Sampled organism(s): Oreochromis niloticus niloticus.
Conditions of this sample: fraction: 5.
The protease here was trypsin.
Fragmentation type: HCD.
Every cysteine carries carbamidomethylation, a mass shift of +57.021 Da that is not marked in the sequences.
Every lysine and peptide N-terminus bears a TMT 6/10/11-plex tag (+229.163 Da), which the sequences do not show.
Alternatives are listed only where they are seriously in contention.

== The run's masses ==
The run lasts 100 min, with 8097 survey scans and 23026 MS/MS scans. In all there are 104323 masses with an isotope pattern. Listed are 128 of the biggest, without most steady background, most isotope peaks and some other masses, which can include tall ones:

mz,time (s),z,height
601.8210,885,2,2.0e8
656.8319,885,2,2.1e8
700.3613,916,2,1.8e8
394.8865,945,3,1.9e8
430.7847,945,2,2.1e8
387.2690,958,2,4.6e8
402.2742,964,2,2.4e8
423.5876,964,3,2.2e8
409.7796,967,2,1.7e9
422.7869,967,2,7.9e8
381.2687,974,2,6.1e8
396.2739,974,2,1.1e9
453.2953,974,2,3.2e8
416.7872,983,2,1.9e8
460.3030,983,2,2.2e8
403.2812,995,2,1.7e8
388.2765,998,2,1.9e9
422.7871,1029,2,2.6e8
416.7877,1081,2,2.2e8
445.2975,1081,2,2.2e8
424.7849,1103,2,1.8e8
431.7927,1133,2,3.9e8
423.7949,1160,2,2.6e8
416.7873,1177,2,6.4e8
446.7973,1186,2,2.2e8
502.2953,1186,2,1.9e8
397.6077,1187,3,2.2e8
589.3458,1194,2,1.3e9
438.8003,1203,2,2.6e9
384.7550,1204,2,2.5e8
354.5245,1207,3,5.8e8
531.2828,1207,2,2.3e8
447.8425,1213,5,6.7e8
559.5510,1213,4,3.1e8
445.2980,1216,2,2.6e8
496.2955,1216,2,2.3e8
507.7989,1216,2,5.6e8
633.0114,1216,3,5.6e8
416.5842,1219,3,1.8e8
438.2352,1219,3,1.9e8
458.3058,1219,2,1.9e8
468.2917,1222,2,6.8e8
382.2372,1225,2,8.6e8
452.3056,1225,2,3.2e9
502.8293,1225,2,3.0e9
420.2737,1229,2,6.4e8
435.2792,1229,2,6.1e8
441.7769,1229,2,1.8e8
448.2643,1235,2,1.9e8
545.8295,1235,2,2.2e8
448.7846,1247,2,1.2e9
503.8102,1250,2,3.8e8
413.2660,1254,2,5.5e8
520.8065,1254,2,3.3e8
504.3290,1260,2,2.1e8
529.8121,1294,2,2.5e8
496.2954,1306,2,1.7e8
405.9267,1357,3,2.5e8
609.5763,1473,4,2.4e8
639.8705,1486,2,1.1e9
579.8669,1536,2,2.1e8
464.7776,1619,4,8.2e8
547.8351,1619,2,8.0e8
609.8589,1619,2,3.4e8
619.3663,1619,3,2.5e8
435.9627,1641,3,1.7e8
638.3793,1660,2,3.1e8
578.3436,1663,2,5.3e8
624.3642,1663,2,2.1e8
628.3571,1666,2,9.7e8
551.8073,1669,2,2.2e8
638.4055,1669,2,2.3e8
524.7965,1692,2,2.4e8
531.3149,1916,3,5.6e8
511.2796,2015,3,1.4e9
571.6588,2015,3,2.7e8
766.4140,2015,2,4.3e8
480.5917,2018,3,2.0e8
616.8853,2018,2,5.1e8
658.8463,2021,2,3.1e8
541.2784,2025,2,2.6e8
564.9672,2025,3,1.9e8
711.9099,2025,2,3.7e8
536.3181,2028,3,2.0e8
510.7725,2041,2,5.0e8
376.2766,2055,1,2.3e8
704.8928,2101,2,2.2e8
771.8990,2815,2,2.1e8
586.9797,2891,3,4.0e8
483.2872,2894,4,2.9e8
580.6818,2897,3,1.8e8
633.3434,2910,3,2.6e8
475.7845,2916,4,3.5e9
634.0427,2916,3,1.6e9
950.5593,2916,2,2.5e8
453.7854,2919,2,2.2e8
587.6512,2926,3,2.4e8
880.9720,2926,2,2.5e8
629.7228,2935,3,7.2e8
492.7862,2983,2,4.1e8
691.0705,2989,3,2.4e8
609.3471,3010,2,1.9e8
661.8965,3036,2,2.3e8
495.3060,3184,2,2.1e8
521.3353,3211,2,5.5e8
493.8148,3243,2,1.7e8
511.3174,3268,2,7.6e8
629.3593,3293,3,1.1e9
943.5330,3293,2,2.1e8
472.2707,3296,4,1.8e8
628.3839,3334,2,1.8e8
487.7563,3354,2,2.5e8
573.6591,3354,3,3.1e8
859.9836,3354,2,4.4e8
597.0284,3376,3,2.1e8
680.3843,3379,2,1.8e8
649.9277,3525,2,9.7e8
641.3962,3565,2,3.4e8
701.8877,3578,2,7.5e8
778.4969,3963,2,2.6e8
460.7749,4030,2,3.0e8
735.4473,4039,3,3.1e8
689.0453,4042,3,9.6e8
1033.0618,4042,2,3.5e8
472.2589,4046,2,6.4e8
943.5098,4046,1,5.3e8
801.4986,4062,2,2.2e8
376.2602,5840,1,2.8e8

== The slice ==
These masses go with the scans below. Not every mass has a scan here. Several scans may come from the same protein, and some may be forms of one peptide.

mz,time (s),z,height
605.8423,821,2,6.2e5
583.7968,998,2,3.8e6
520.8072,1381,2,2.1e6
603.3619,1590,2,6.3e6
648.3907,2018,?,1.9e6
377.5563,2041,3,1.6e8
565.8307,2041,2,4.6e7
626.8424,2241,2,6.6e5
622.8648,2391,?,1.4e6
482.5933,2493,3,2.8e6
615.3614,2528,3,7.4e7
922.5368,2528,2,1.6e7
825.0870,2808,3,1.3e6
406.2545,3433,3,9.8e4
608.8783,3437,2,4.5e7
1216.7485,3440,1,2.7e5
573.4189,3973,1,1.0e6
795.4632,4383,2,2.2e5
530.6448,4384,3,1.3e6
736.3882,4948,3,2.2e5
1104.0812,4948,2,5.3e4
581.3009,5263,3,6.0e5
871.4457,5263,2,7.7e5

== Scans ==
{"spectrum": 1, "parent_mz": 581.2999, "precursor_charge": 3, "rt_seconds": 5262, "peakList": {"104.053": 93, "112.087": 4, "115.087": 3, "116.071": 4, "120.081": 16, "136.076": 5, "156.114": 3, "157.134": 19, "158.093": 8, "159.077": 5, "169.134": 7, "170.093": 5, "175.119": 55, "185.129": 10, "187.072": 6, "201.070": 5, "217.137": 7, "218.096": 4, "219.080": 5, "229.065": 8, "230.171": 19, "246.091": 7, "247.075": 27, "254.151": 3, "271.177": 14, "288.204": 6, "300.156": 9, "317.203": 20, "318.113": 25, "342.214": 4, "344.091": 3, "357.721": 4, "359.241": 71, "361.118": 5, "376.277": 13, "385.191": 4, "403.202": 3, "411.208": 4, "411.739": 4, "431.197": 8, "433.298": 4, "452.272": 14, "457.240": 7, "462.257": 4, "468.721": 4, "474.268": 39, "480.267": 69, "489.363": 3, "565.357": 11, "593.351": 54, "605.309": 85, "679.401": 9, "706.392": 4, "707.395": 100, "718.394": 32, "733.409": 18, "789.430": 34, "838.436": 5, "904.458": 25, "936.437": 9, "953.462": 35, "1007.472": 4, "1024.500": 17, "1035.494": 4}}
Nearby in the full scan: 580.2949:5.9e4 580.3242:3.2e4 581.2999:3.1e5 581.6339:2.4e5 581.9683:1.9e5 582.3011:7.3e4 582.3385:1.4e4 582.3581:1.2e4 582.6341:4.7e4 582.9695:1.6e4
Fragment ions: 175.119 [y1] | 288.204 [y2] | 359.241 [y3] | 474.268 [y4] | 605.309 [y5] | 718.394 [y6] | 789.430 [y7] | 904.458 [y8] | 1035.494 [y9] | 317.203 [b1] | 480.267 [b2] | 593.351 [b3] | 707.395 [b4] | 838.436 [b5] | 953.462 [b6] | 1024.500 [b7] | 158.093 [y1-NH3] | 271.177 [y2-NH3] | 342.214 [y3-NH3] | 457.240 [y4-NH3] | 462.257 [b2-H2O] | 936.437 [b6-NH3] | 1007.472 [b7-NH3] | 452.272 [a2] | 565.357 [a3] | 679.401 [a4] | 157.134 [AI-CO internal] | 159.077 [DA-CO internal] | 185.129 [AI internal] | 187.072 [DA internal] | 218.096 [NM-CO internal] | 219.080 [MD-CO internal] | 246.091 [NM internal] | 247.075 [MD internal] | 300.156 [DAI internal] | 318.113 [MDA internal] | 361.118 [NMD internal] | 431.197 [MDAI internal] | 104.053 [immonium M] | 112.087 [immonium R-NH3] | 136.076 [immonium Y] | 230.171 [cleaved tag]
Top candidate: SYLNMDAIMDAIR
Match probability: 99%
Protein: Propionyl-CoA carboxylase alpha chain, mitochondrial (PCCA, A0A669CWL2)

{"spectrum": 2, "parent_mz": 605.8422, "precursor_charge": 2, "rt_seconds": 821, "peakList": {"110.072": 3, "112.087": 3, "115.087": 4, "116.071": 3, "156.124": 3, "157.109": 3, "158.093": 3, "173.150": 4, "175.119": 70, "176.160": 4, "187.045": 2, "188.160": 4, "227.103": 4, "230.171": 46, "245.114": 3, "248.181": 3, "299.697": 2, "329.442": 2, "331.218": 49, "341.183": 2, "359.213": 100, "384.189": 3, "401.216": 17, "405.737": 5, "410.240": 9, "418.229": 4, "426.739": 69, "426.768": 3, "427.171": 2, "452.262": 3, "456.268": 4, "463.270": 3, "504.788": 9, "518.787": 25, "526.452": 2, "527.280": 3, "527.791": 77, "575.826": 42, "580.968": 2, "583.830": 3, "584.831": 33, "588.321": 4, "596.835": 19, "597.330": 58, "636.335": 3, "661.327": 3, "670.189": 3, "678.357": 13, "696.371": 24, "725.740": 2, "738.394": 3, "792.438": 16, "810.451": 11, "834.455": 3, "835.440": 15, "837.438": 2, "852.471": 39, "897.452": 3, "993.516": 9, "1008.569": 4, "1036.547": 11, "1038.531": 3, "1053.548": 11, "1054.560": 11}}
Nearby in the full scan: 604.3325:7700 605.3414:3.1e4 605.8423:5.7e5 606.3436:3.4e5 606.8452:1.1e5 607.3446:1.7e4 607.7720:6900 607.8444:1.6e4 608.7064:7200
Fragment ions: no ion series assigned
Top candidate: unknown

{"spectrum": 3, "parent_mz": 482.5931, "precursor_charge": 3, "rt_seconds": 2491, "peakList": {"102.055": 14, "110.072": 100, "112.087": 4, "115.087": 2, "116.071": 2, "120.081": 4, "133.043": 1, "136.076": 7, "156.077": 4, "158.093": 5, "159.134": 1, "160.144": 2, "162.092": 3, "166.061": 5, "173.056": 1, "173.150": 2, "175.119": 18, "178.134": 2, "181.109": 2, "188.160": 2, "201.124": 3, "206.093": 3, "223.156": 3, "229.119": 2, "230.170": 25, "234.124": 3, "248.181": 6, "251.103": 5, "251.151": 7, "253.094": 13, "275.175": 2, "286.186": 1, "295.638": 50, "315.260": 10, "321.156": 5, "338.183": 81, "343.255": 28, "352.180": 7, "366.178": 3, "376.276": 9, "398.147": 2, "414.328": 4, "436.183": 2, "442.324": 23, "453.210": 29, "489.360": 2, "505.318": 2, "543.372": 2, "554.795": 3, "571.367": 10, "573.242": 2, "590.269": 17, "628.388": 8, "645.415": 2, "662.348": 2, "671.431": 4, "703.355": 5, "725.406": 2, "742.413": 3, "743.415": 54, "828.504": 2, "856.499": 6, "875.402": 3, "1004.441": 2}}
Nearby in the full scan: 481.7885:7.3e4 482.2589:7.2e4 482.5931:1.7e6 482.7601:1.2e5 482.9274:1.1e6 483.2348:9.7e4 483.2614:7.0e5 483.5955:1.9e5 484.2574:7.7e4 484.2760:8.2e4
Fragment ions: 175.119 [y1] | 338.183 [y2] | 453.210 [y3] | 590.269 [y4] | 295.638 [y4^2] | 703.355 [y5] | 352.180 [y5^2] | 875.402 [y7] | 1004.441 [y8] | 343.255 [b1] | 442.324 [b2] | 571.367 [b3] | 628.388 [b4] | 743.415 [b5] | 856.499 [b6] | 554.795 [b8^2] | 158.093 [y1-NH3] | 321.156 [y2-NH3] | 436.183 [y3-NH3] | 573.242 [y4-NH3] | 725.406 [b5-H2O] | 315.260 [a1] | 414.328 [a2] | 543.372 [a3] | 828.504 [a6] | 173.056 [GD internal] | 201.124 [VE-CO internal] | 223.156 [LH-CO internal] | 229.119 [VE internal] | 251.151 [LH internal] | 253.094 [HD internal] | 366.178 [DLH internal] | 102.055 [immonium E] | 110.072 [immonium H] | 112.087 [immonium R-NH3] | 136.076 [immonium Y] | 230.170 [cleaved tag]
Top candidate: LVEGDLHDYR
Match probability: 99%
Protein: Transmembrane 9 superfamily member (TM9SF4, A0A669F9A3)

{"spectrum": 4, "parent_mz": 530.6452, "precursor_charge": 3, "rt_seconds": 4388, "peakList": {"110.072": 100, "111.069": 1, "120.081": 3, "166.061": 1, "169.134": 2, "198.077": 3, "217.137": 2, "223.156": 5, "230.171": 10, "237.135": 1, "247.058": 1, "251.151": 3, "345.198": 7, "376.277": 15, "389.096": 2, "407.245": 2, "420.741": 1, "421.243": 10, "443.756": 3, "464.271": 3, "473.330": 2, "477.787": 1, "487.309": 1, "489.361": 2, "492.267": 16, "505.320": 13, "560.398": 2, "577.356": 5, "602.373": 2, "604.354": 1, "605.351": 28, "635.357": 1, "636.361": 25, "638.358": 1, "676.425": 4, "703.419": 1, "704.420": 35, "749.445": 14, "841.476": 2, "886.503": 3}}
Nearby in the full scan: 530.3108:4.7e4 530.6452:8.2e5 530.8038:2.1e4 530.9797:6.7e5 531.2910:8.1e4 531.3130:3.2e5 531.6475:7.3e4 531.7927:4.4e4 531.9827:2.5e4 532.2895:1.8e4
Fragment ions: 376.277 [y1] | 505.320 [y2] | 636.361 [y3] | 749.445 [y4] | 886.503 [y5] | 443.756 [y5^2] | 345.198 [b1] | 492.267 [b2] | 605.351 [b3] | 704.420 [b4] | 841.476 [b5] | 421.243 [b5^2] | 477.787 [b6^2] | 487.309 [y2-H2O] | 464.271 [a2] | 577.356 [a3] | 676.425 [a4] | 223.156 [HL-CO internal] | 237.135 [VH internal] | 251.151 [HL internal] | 110.072 [immonium H] | 120.081 [immonium F] | 230.171 [cleaved tag]
Top candidate: DFIVHLMEK
Match probability: 99%
Protein: Calcium/calmodulin dependent protein kinase I (CAMK1, A0A669DKA8)

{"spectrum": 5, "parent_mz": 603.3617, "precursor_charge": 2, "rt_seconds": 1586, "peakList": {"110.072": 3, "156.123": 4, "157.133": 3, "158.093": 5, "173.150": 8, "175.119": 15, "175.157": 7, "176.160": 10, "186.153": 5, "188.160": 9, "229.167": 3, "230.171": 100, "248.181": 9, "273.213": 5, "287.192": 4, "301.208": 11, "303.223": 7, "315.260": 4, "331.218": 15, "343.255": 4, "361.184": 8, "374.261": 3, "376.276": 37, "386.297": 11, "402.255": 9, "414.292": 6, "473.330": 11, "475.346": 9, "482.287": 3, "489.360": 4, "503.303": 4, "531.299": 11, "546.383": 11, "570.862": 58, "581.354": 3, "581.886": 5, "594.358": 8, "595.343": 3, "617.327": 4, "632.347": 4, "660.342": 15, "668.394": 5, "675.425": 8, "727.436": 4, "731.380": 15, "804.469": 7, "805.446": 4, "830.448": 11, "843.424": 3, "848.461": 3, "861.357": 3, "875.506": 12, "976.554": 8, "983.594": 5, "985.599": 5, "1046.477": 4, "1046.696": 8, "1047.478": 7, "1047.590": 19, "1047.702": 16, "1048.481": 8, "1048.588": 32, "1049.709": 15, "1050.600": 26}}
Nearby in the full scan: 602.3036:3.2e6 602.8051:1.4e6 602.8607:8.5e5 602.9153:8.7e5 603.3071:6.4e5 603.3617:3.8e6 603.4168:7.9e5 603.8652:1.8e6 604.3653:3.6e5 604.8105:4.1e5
Fragment ions: 376.276 [y1] | 475.346 [y2] | 546.383 [y3] | 675.425 [y4] | 804.469 [y5] | 875.506 [y6] | 331.218 [b1] | 402.255 [b2] | 531.299 [b3] | 660.342 [b4] | 731.380 [b5] | 830.448 [b6] | 303.223 [a1] | 374.261 [a2] | 503.303 [a3] | 632.347 [a4] | 594.358 [prec-H2O^2] | 230.171 [cleaved tag]
Top candidate: TAEEAVK
Match probability: 99%
Protein: Propionyl-CoA carboxylase alpha chain, mitochondrial (PCCA, A0A669CWL2)
Further peaks fit a co-eluting peptide: LGCGPEGER (2+), giving 175.119 [y1] | 361.184 [y3] | 617.327 [b4] | 843.424 [b6] | 861.357 [y8]

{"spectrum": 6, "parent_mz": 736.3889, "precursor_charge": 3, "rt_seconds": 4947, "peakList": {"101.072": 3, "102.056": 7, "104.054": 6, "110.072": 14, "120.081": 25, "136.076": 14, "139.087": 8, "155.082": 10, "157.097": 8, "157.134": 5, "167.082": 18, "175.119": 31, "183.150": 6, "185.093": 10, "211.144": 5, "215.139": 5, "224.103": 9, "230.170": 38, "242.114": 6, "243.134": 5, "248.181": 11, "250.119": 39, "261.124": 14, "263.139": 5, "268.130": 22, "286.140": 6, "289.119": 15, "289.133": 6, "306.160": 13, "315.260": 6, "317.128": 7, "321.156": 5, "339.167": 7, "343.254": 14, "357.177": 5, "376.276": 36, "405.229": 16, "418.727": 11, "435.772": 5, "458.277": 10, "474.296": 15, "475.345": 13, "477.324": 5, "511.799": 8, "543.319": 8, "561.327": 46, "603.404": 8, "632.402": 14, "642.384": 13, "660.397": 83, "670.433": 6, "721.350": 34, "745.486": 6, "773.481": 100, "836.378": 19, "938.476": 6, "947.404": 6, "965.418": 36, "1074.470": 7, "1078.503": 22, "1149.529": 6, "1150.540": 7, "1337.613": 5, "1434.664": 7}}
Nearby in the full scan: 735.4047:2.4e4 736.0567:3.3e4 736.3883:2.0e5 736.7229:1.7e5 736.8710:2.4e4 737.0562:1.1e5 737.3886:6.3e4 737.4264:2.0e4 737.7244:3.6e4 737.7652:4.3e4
Fragment ions: 175.119 [y1] | 306.160 [y2] | 405.229 [y3] | 721.350 [y6] | 836.378 [y7] | 965.418 [y8] | 1078.503 [y9] | 1337.613 [y12] | 1434.664 [y13] | 343.254 [b1] | 474.296 [b2] | 561.327 [b3] | 660.397 [b4] | 773.481 [b5] | 289.133 [y2-NH3] | 947.404 [y8-H2O] | 543.319 [b3-H2O] | 642.384 [b4-H2O] | 315.260 [a1] | 632.402 [a4] | 745.486 [a5] | 157.097 [GV internal] | 167.082 [PS-H2O internal] | 183.150 [LP-CO internal] | 185.093 [PS internal] | 211.144 [LP internal] | 215.139 [LE-CO internal] | 243.134 [LE internal] | 268.130 [PST-H2O internal] | 286.140 [PST internal] | 317.128 [CGV internal] | 357.177 [PSTA internal] | 102.056 [immonium E] | 104.054 [immonium M] | 230.170 [cleaved tag]
Top candidate: IMSVLPSTALEDCGVVMR
Match probability: 99%
Protein: Uncharacterized LOC100710899 (si:dkey-250d21.1, A0A669CX50)

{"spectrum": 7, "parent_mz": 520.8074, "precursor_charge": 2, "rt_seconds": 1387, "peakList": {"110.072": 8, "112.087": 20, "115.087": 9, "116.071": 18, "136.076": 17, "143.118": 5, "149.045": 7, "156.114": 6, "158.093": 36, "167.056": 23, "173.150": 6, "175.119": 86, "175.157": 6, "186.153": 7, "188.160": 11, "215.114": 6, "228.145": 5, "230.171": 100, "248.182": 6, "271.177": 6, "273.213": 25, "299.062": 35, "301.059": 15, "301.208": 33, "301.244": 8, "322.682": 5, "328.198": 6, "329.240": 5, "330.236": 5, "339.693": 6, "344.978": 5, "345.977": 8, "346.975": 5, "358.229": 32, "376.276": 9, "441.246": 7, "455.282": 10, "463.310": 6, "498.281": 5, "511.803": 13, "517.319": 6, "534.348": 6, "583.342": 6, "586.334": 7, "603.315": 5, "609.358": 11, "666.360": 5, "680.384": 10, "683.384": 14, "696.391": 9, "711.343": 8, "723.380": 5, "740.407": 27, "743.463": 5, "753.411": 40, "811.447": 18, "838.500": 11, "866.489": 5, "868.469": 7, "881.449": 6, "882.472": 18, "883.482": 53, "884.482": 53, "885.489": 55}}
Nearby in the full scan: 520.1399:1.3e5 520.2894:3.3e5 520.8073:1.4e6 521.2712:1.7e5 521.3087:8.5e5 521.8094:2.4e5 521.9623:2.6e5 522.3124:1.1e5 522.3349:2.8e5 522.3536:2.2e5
Fragment ions: no ion series assigned
Top candidate: none found

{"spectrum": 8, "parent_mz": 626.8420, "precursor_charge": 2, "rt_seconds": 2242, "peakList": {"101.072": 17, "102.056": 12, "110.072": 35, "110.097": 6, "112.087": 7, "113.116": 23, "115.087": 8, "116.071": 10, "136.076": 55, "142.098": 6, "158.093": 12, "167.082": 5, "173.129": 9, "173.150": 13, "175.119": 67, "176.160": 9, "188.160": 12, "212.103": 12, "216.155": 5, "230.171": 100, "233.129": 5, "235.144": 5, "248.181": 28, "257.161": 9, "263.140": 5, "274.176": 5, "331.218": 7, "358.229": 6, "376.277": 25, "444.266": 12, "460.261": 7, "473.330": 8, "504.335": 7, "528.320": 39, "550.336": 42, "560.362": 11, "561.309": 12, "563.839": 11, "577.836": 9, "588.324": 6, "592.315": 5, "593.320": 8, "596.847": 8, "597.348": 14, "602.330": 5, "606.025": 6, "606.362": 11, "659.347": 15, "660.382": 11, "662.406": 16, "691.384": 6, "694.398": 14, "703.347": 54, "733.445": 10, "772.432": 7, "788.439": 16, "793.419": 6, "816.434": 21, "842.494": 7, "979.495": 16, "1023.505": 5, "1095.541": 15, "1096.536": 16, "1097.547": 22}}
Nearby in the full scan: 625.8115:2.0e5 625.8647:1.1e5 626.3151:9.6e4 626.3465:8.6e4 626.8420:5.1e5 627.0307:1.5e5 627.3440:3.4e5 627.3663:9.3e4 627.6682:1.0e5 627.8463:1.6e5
Fragment ions: 175.119 [y1] | 550.336 [y4] | 793.419 [y6] | 331.218 [b1] | 460.261 [b2] | 588.324 [b3] | 703.347 [b4] | 816.434 [b5] | 979.495 [b6] | 158.093 [y1-NH3] | 257.161 [y2-NH3] | 788.439 [a5] | 101.072 [immonium Q] | 102.056 [immonium E] | 112.087 [immonium R-NH3] | 136.076 [immonium Y] | 230.171 [cleaved tag]
Top candidate: TEQDLYVR
Match probability: 99%
Protein: IPT/TIG domain-containing protein (LOC100695038, A0A669C3G8)

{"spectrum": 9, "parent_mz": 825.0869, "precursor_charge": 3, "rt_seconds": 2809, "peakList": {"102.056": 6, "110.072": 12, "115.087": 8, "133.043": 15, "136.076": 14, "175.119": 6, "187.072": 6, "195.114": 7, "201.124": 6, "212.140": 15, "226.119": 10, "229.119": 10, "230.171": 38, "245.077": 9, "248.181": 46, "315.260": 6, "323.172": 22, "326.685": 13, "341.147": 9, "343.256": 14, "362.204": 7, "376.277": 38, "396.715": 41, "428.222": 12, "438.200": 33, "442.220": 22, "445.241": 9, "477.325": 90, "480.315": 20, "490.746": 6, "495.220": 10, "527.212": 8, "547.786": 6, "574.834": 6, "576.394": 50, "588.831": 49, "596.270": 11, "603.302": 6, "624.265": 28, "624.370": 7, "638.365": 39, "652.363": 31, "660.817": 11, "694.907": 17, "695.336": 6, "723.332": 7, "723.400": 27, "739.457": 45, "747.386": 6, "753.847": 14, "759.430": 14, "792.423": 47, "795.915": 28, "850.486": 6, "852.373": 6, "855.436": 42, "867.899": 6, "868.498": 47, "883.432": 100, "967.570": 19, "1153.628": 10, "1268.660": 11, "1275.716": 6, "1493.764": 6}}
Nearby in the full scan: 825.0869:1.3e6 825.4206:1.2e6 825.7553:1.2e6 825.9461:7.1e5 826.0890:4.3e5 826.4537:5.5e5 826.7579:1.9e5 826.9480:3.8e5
Fragment ions: 376.277 [y1] | 477.325 [y2] | 576.394 [y3] | 739.457 [y4] | 868.498 [y5] | 967.570 [y6] | 1153.628 [y8] | 1268.660 [y9] | 1493.764 [y11] | 747.386 [y11^2] | 795.915 [y12^2] | 343.256 [b1] | 480.315 [b2] | 652.363 [b4] | 326.685 [b4^2] | 723.400 [b5] | 362.204 [b5^2] | 883.432 [b6] | 442.220 [b6^2] | 490.746 [b7^2] | 603.302 [b9^2] | 660.817 [b10^2] | 753.847 [b12^2] | 867.899 [b14^2] | 850.486 [y5-H2O] | 315.260 [a1] | 624.370 [a4] | 855.436 [a6] | 187.072 [DA internal] | 195.114 [PP internal] | 201.124 [VT internal] | 226.119 [PQ internal] | 229.119 [EV internal] | 323.172 [PPQ internal] | 341.147 [PQD internal] | 438.200 [PPQD internal] | 495.220 [PPQDG internal] | 527.212 [PQDGE internal] | 624.265 [PPQDGE internal] | 102.056 [immonium E] | 110.072 [immonium H] | 133.043 [immonium C(cam)] | 136.076 [immonium Y] | 230.171 [cleaved tag]
Top candidate: LHGDACPPQDGEVEYVTK
Match probability: 99%
Protein: Uncharacterized LOC100710899 (si:dkey-250d21.1, A0A669CX50)

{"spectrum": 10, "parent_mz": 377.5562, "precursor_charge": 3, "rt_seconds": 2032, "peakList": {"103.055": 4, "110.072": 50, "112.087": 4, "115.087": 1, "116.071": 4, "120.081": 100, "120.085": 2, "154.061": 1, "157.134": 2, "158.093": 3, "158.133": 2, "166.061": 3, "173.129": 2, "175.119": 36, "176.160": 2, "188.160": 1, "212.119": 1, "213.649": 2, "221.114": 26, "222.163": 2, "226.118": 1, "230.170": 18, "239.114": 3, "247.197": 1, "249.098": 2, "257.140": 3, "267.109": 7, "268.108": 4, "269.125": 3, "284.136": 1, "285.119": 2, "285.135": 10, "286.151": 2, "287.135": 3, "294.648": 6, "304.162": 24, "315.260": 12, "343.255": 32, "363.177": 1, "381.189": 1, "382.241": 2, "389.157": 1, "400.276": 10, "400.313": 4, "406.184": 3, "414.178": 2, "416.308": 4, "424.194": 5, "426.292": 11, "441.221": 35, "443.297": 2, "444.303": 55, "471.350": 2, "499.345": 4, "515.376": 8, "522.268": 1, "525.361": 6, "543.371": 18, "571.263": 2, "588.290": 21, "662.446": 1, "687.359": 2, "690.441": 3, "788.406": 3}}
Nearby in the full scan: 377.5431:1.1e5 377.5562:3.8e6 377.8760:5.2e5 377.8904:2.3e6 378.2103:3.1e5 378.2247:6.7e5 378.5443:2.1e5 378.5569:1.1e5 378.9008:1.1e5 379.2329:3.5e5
Fragment ions: 175.119 [y1] | 304.162 [y2] | 441.221 [y3] | 221.114 [y3^2] | 588.290 [y4] | 294.648 [y4^2] | 687.359 [y5] | 788.406 [y6] | 343.255 [b1] | 444.303 [b2] | 543.371 [b3] | 690.441 [b4] | 158.093 [y1-NH3] | 286.151 [y2-H2O] | 287.135 [y2-NH3] | 424.194 [y3-NH3] | 571.263 [y4-NH3] | 426.292 [b2-H2O] | 525.361 [b3-H2O] | 315.260 [a1] | 416.308 [a2] | 515.376 [a3] | 662.446 [a4] | 239.114 [HE-CO internal] | 249.098 [HE-H2O internal] | 257.140 [FH-CO internal] | 267.109 [HE internal] | 285.135 [FH internal] | 414.178 [FHE internal] | 110.072 [immonium H] | 112.087 [immonium R-NH3] | 120.081 [immonium F] | 230.170 [cleaved tag]
Top candidate: ITVFHER
Match probability: 99%
Protein: Glyceraldehyde-3-phosphate dehydrogenase (GAPDH, A0A669BCB7)

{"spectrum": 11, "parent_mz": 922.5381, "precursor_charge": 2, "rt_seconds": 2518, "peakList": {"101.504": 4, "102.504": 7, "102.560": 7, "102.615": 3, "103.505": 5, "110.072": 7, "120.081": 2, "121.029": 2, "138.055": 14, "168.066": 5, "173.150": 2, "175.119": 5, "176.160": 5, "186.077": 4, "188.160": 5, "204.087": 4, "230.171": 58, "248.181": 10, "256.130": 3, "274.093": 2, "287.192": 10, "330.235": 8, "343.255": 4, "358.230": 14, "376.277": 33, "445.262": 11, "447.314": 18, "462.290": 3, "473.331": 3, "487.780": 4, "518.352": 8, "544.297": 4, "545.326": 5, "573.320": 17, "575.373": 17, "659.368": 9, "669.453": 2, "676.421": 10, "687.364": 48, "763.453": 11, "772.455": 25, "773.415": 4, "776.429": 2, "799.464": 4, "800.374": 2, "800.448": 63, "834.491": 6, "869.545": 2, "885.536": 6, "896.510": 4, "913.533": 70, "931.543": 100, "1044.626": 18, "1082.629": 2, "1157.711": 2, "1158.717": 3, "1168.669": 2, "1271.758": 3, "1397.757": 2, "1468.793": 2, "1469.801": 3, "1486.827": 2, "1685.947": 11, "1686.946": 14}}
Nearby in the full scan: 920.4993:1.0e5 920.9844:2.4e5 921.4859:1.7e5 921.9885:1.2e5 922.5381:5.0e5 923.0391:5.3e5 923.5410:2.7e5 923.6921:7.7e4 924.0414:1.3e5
Fragment ions: 376.277 [y1] | 447.314 [y2] | 518.352 [y3] | 575.373 [y4] | 676.421 [y5] | 763.453 [y6] | 834.491 [y7] | 931.543 [y8] | 1044.626 [y9] | 1157.711 [y10] | 1271.758 [y11] | 287.192 [b1] | 358.230 [b2] | 445.262 [b3] | 573.320 [b4] | 687.364 [b5] | 800.448 [b6] | 913.533 [b7] | 1397.757 [b13] | 1468.793 [b14] | 896.510 [b7-NH3] | 330.235 [a2] | 545.326 [a4] | 659.368 [a5] | 772.455 [a6] | 885.536 [a7] | 256.130 [PAS internal] | 230.171 [cleaved tag]
Top candidate: GASQNIIPASTGAAK
Match probability: 99%
Protein: Glyceraldehyde-3-phosphate dehydrogenase (GAPDH, A0A669BCB7)

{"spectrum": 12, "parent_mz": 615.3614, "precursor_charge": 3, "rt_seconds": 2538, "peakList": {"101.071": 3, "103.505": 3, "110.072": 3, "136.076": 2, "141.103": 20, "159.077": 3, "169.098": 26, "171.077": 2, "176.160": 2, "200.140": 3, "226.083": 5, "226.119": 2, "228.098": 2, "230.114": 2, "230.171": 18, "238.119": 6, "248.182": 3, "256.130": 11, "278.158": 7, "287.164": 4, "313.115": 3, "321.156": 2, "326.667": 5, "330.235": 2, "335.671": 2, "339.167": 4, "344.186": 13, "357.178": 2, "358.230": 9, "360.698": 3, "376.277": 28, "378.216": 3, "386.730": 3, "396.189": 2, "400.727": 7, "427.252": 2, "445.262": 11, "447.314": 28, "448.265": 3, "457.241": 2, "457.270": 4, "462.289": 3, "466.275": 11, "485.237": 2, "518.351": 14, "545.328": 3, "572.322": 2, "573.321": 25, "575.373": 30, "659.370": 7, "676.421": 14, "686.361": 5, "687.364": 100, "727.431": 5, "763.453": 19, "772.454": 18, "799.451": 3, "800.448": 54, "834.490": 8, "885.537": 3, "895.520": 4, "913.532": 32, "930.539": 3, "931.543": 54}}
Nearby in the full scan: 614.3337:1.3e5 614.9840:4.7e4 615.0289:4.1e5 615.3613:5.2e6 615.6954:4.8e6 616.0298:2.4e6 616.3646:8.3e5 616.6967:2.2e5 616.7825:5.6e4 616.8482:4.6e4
The same neutral mass as scan 11, at another charge and at about the same time. Recurring here: scan 11's y1, y2, y3, y4, y5, y6, y7 and y8.
Fragment ions: 376.277 [y1] | 447.314 [y2] | 518.351 [y3] | 575.373 [y4] | 676.421 [y5] | 763.453 [y6] | 834.490 [y7] | 931.543 [y8] | 466.275 [y8^2] | 358.230 [b2] | 445.262 [b3] | 573.321 [b4] | 687.364 [b5] | 800.448 [b6] | 913.532 [b7] | 457.270 [y8-H2O^2] | 427.252 [b3-H2O] | 895.520 [b7-H2O] | 330.235 [a2] | 545.328 [a4] | 659.370 [a5] | 772.454 [a6] | 885.537 [a7] | 141.103 [PA-CO internal] | 159.077 [AS internal] | 169.098 [PA internal] | 230.114 [TGA internal] | 238.119 [PAS-H2O internal] | 256.130 [PAS internal] | 357.178 [PAST internal] | 485.237 [PASTGA internal] | 101.071 [immonium Q] | 230.171 [cleaved tag]
Top candidate: GASQNIIPASTGAAK
Match probability: 99%
Protein: Glyceraldehyde-3-phosphate dehydrogenase (GAPDH, A0A669BCB7)

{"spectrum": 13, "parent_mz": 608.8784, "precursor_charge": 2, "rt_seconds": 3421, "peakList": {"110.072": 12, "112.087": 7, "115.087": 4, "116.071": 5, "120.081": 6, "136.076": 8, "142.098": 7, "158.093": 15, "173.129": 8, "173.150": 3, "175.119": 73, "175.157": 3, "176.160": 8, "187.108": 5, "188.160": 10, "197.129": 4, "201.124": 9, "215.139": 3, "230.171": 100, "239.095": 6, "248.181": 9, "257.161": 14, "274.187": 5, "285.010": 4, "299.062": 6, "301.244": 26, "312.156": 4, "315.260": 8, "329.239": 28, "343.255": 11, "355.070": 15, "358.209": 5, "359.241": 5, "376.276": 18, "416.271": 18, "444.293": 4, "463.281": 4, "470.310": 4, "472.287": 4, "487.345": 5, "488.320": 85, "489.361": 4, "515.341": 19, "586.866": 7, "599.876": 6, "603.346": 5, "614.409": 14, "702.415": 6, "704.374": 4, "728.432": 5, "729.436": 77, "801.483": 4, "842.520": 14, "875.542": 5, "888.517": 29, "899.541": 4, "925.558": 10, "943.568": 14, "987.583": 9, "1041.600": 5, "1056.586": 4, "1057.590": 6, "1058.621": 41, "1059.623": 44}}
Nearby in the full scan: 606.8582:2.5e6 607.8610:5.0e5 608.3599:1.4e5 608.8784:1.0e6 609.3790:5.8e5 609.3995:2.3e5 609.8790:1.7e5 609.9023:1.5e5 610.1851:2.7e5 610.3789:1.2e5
Fragment ions: 175.119 [y1] | 274.187 [y2] | 488.320 [y4] | 603.346 [y5] | 702.415 [y6] | 801.483 [y7] | 888.517 [y8] | 329.239 [b1] | 416.271 [b2] | 515.341 [b3] | 614.409 [b4] | 729.436 [b5] | 842.520 [b6] | 943.568 [b7] | 158.093 [y1-NH3] | 257.161 [y2-NH3] | 358.209 [y3-NH3] | 470.310 [y4-H2O] | 925.558 [b7-H2O] | 301.244 [a1] | 487.345 [a3] | 599.876 [prec-H2O^2] | 173.129 [TV-CO internal] | 187.108 [SV internal] | 197.129 [LT-H2O internal] | 201.124 [TV internal] | 215.139 [LT internal] | 112.087 [immonium R-NH3] | 230.171 [cleaved tag]
Top candidate: VSVVDLTVR
Match probability: 99%
Protein: Glyceraldehyde-3-phosphate dehydrogenase (GAPDH, A0A669BCB7)

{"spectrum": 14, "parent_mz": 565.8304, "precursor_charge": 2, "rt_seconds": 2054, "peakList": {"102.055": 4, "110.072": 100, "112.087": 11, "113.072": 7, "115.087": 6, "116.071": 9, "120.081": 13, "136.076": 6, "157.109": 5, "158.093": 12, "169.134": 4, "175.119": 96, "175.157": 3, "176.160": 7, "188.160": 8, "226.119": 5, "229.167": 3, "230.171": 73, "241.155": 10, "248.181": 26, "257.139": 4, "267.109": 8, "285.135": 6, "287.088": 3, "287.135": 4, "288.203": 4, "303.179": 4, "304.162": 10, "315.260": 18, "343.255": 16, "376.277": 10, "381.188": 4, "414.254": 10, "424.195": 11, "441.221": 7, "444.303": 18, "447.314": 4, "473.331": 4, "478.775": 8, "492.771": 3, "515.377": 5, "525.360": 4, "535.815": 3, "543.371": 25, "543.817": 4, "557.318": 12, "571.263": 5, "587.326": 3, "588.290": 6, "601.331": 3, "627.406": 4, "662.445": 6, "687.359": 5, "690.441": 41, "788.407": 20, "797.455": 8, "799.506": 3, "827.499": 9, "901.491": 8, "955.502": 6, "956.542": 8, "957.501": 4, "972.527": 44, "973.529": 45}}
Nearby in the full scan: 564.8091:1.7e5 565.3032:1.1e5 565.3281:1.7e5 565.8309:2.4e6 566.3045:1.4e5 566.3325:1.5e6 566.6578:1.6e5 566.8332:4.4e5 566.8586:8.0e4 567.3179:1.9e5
Same neutral mass as scan 10, at another charge and at about the same time. Recurring here: that scan's b3, b4, y1, y2, y3, y4, y5 and y6.
Fragment ions: 175.119 [y1] | 304.162 [y2] | 441.221 [y3] | 588.290 [y4] | 687.359 [y5] | 788.407 [y6] | 343.255 [b1] | 444.303 [b2] | 543.371 [b3] | 690.441 [b4] | 827.499 [b5] | 414.254 [b5^2] | 956.542 [b6] | 478.775 [b6^2] | 157.109 [y1-H2O] | 158.093 [y1-NH3] | 287.135 [y2-NH3] | 424.195 [y3-NH3] | 571.263 [y4-NH3] | 525.360 [b3-H2O] | 315.260 [a1] | 515.377 [a3] | 662.445 [a4] | 799.506 [a5] | 557.318 [prec-NH3^2] | 257.139 [FH-CO internal] | 267.109 [HE internal] | 285.135 [FH internal] | 102.055 [immonium E] | 110.072 [immonium H] | 112.087 [immonium R-NH3] | 120.081 [immonium F] | 230.171 [cleaved tag]
Top candidate: ITVFHER
Match probability: 99%
Protein: Glyceraldehyde-3-phosphate dehydrogenase (GAPDH, A0A669BCB7)

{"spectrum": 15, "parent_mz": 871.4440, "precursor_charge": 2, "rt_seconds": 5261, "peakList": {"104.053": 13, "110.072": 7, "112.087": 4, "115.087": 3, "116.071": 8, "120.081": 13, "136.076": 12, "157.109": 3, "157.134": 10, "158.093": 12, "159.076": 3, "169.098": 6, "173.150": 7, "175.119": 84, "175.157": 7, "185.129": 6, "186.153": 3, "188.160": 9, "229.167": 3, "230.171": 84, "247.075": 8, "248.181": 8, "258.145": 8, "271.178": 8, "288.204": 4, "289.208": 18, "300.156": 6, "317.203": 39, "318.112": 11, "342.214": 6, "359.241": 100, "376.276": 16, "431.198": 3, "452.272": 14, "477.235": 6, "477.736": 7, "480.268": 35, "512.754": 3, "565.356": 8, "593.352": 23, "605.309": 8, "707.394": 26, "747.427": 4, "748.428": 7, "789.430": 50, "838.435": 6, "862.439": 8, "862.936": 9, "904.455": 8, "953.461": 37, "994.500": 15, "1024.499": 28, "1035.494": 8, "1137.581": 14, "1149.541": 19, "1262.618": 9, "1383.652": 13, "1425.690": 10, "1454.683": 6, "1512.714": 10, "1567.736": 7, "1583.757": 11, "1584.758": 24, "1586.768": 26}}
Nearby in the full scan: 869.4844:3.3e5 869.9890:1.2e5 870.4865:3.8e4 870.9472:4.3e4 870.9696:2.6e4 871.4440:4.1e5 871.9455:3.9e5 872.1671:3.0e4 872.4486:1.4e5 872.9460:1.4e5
The same neutral mass as scan 1, in a different charge state and at about the same time. The peaks in common include scan 1's b7, y1, y2, y3, y5, y7, y8 and y9.
Fragment ions: 175.119 [y1] | 288.204 [y2] | 359.241 [y3] | 605.309 [y5] | 789.430 [y7] | 904.455 [y8] | 1035.494 [y9] | 1149.541 [y10] | 1262.618 [y11] | 1425.690 [y12] | 317.203 [b1] | 480.268 [b2] | 593.352 [b3] | 707.394 [b4] | 838.435 [b5] | 953.461 [b6] | 1024.499 [b7] | 1137.581 [b8] | 1383.652 [b10] | 1454.683 [b11] | 157.109 [y1-H2O] | 158.093 [y1-NH3] | 271.178 [y2-NH3] | 342.214 [y3-NH3] | 289.208 [a1] | 452.272 [a2] | 565.356 [a3] | 862.439 [prec-H2O^2] | 862.936 [prec-NH3^2] | 157.134 [AI-CO internal] | 185.129 [AI internal] | 247.075 [MD internal] | 300.156 [DAI internal] | 318.112 [MDA internal] | 431.198 [MDAI internal] | 104.053 [immonium M] | 112.087 [immonium R-NH3] | 136.076 [immonium Y] | 230.171 [cleaved tag]
Top candidate: SYLNMDAIMDAIR
Match probability: 99%
Protein: Propionyl-CoA carboxylase alpha chain, mitochondrial (PCCA, A0A669CWL2)

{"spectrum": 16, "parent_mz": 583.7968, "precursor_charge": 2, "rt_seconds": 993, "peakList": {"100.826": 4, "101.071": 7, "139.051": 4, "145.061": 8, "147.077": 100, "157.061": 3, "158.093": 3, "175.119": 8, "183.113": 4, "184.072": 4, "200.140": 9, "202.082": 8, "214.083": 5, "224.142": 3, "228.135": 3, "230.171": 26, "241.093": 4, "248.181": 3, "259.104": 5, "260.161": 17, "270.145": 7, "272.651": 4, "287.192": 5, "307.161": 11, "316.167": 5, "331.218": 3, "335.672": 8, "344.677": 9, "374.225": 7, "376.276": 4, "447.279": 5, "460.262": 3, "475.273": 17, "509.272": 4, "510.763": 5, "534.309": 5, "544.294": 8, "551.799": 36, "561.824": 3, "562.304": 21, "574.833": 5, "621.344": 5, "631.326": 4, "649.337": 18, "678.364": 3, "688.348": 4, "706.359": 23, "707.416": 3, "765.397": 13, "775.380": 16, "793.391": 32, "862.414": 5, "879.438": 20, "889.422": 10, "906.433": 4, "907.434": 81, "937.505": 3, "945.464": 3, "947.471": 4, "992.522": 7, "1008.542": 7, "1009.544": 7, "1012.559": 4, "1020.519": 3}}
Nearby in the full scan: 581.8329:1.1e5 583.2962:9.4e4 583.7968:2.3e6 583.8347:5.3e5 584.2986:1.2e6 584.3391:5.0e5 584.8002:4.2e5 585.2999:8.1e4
Fragment ions: 147.077 [y1] | 260.161 [y2] | 287.192 [b1] | 374.225 [b2] | 475.273 [b3] | 562.304 [b4] | 649.337 [b5] | 706.359 [b6] | 793.391 [b7] | 907.434 [b8] | 1020.519 [b9] | 544.294 [b4-H2O] | 631.326 [b5-H2O] | 688.348 [b6-H2O] | 775.380 [b7-H2O] | 889.422 [b8-H2O] | 447.279 [a3] | 534.309 [a4] | 621.344 [a5] | 678.364 [a6] | 765.397 [a7] | 879.438 [a8] | 992.522 [a9] | 145.061 [SG internal] | 184.072 [SN-H2O internal] | 200.140 [NI-CO internal] | 202.082 [SN internal] | 228.135 [NI internal] | 241.093 [GSN-H2O internal] | 259.104 [GSN internal] | 101.071 [immonium Q] | 230.171 [cleaved tag]
Top candidate: GSTSSGSNIQ
Match probability: 99%
Protein: Serine/threonine-protein phosphatase (PPP3CA, A0A669DDB5)

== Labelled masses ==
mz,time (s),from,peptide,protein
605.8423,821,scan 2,no label,-
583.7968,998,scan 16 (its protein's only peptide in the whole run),GSTSSGSNIQ,PPP3CA (rests on one peptide)
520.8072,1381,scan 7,no label,-
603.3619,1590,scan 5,TAEEAVK,PCCA
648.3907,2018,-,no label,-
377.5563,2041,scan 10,ITVFHER,GAPDH
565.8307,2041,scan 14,ITVFHER,GAPDH
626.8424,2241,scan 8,TEQDLYVR,IPT/TIG domain-containing protein (A0A669C3G8)
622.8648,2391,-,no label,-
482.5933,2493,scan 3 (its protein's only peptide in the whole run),LVEGDLHDYR,TM9SF4 (rests on one peptide)
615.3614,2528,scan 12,GASQNIIPASTGAAK,GAPDH
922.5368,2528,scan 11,GASQNIIPASTGAAK,GAPDH
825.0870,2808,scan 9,LHGDACPPQDGEVEYVTK,si:dkey-250d21.1
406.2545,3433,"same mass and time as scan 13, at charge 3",VSVVDLTVR,GAPDH
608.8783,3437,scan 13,VSVVDLTVR,GAPDH
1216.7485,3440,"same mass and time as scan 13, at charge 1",VSVVDLTVR,GAPDH
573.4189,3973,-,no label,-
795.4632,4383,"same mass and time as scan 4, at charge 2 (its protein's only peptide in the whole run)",DFIVHLMEK,CAMK1 (rests on one peptide)
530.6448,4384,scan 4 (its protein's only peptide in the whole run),DFIVHLMEK,CAMK1 (rests on one peptide)
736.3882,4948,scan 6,IMSVLPSTALEDCGVVMR,si:dkey-250d21.1
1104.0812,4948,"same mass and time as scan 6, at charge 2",IMSVLPSTALEDCGVVMR,si:dkey-250d21.1
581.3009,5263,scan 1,SYLNMDAIMDAIR,PCCA
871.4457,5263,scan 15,SYLNMDAIMDAIR,PCCA

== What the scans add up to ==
- Scans 1, 5 and 15: 2 peptides of Propionyl-CoA carboxylase alpha chain, mitochondrial (PCCA, A0A669CWL2). These scans cover residues 103-115 and 184-190 of its 734 residues.
- Scans 6 and 9: 2 peptides of Uncharacterized LOC100710899 (si:dkey-250d21.1, A0A669CX50). These scans cover residues 791-808 and 1252-1269 of its 2461 residues.
- Scans 10, 11, 12, 13 and 14: 3 peptides of Glyceraldehyde-3-phosphate dehydrogenase (GAPDH, A0A669BCB7). These scans cover residues 72-78, 199-213 and 238-246 of its 359 residues.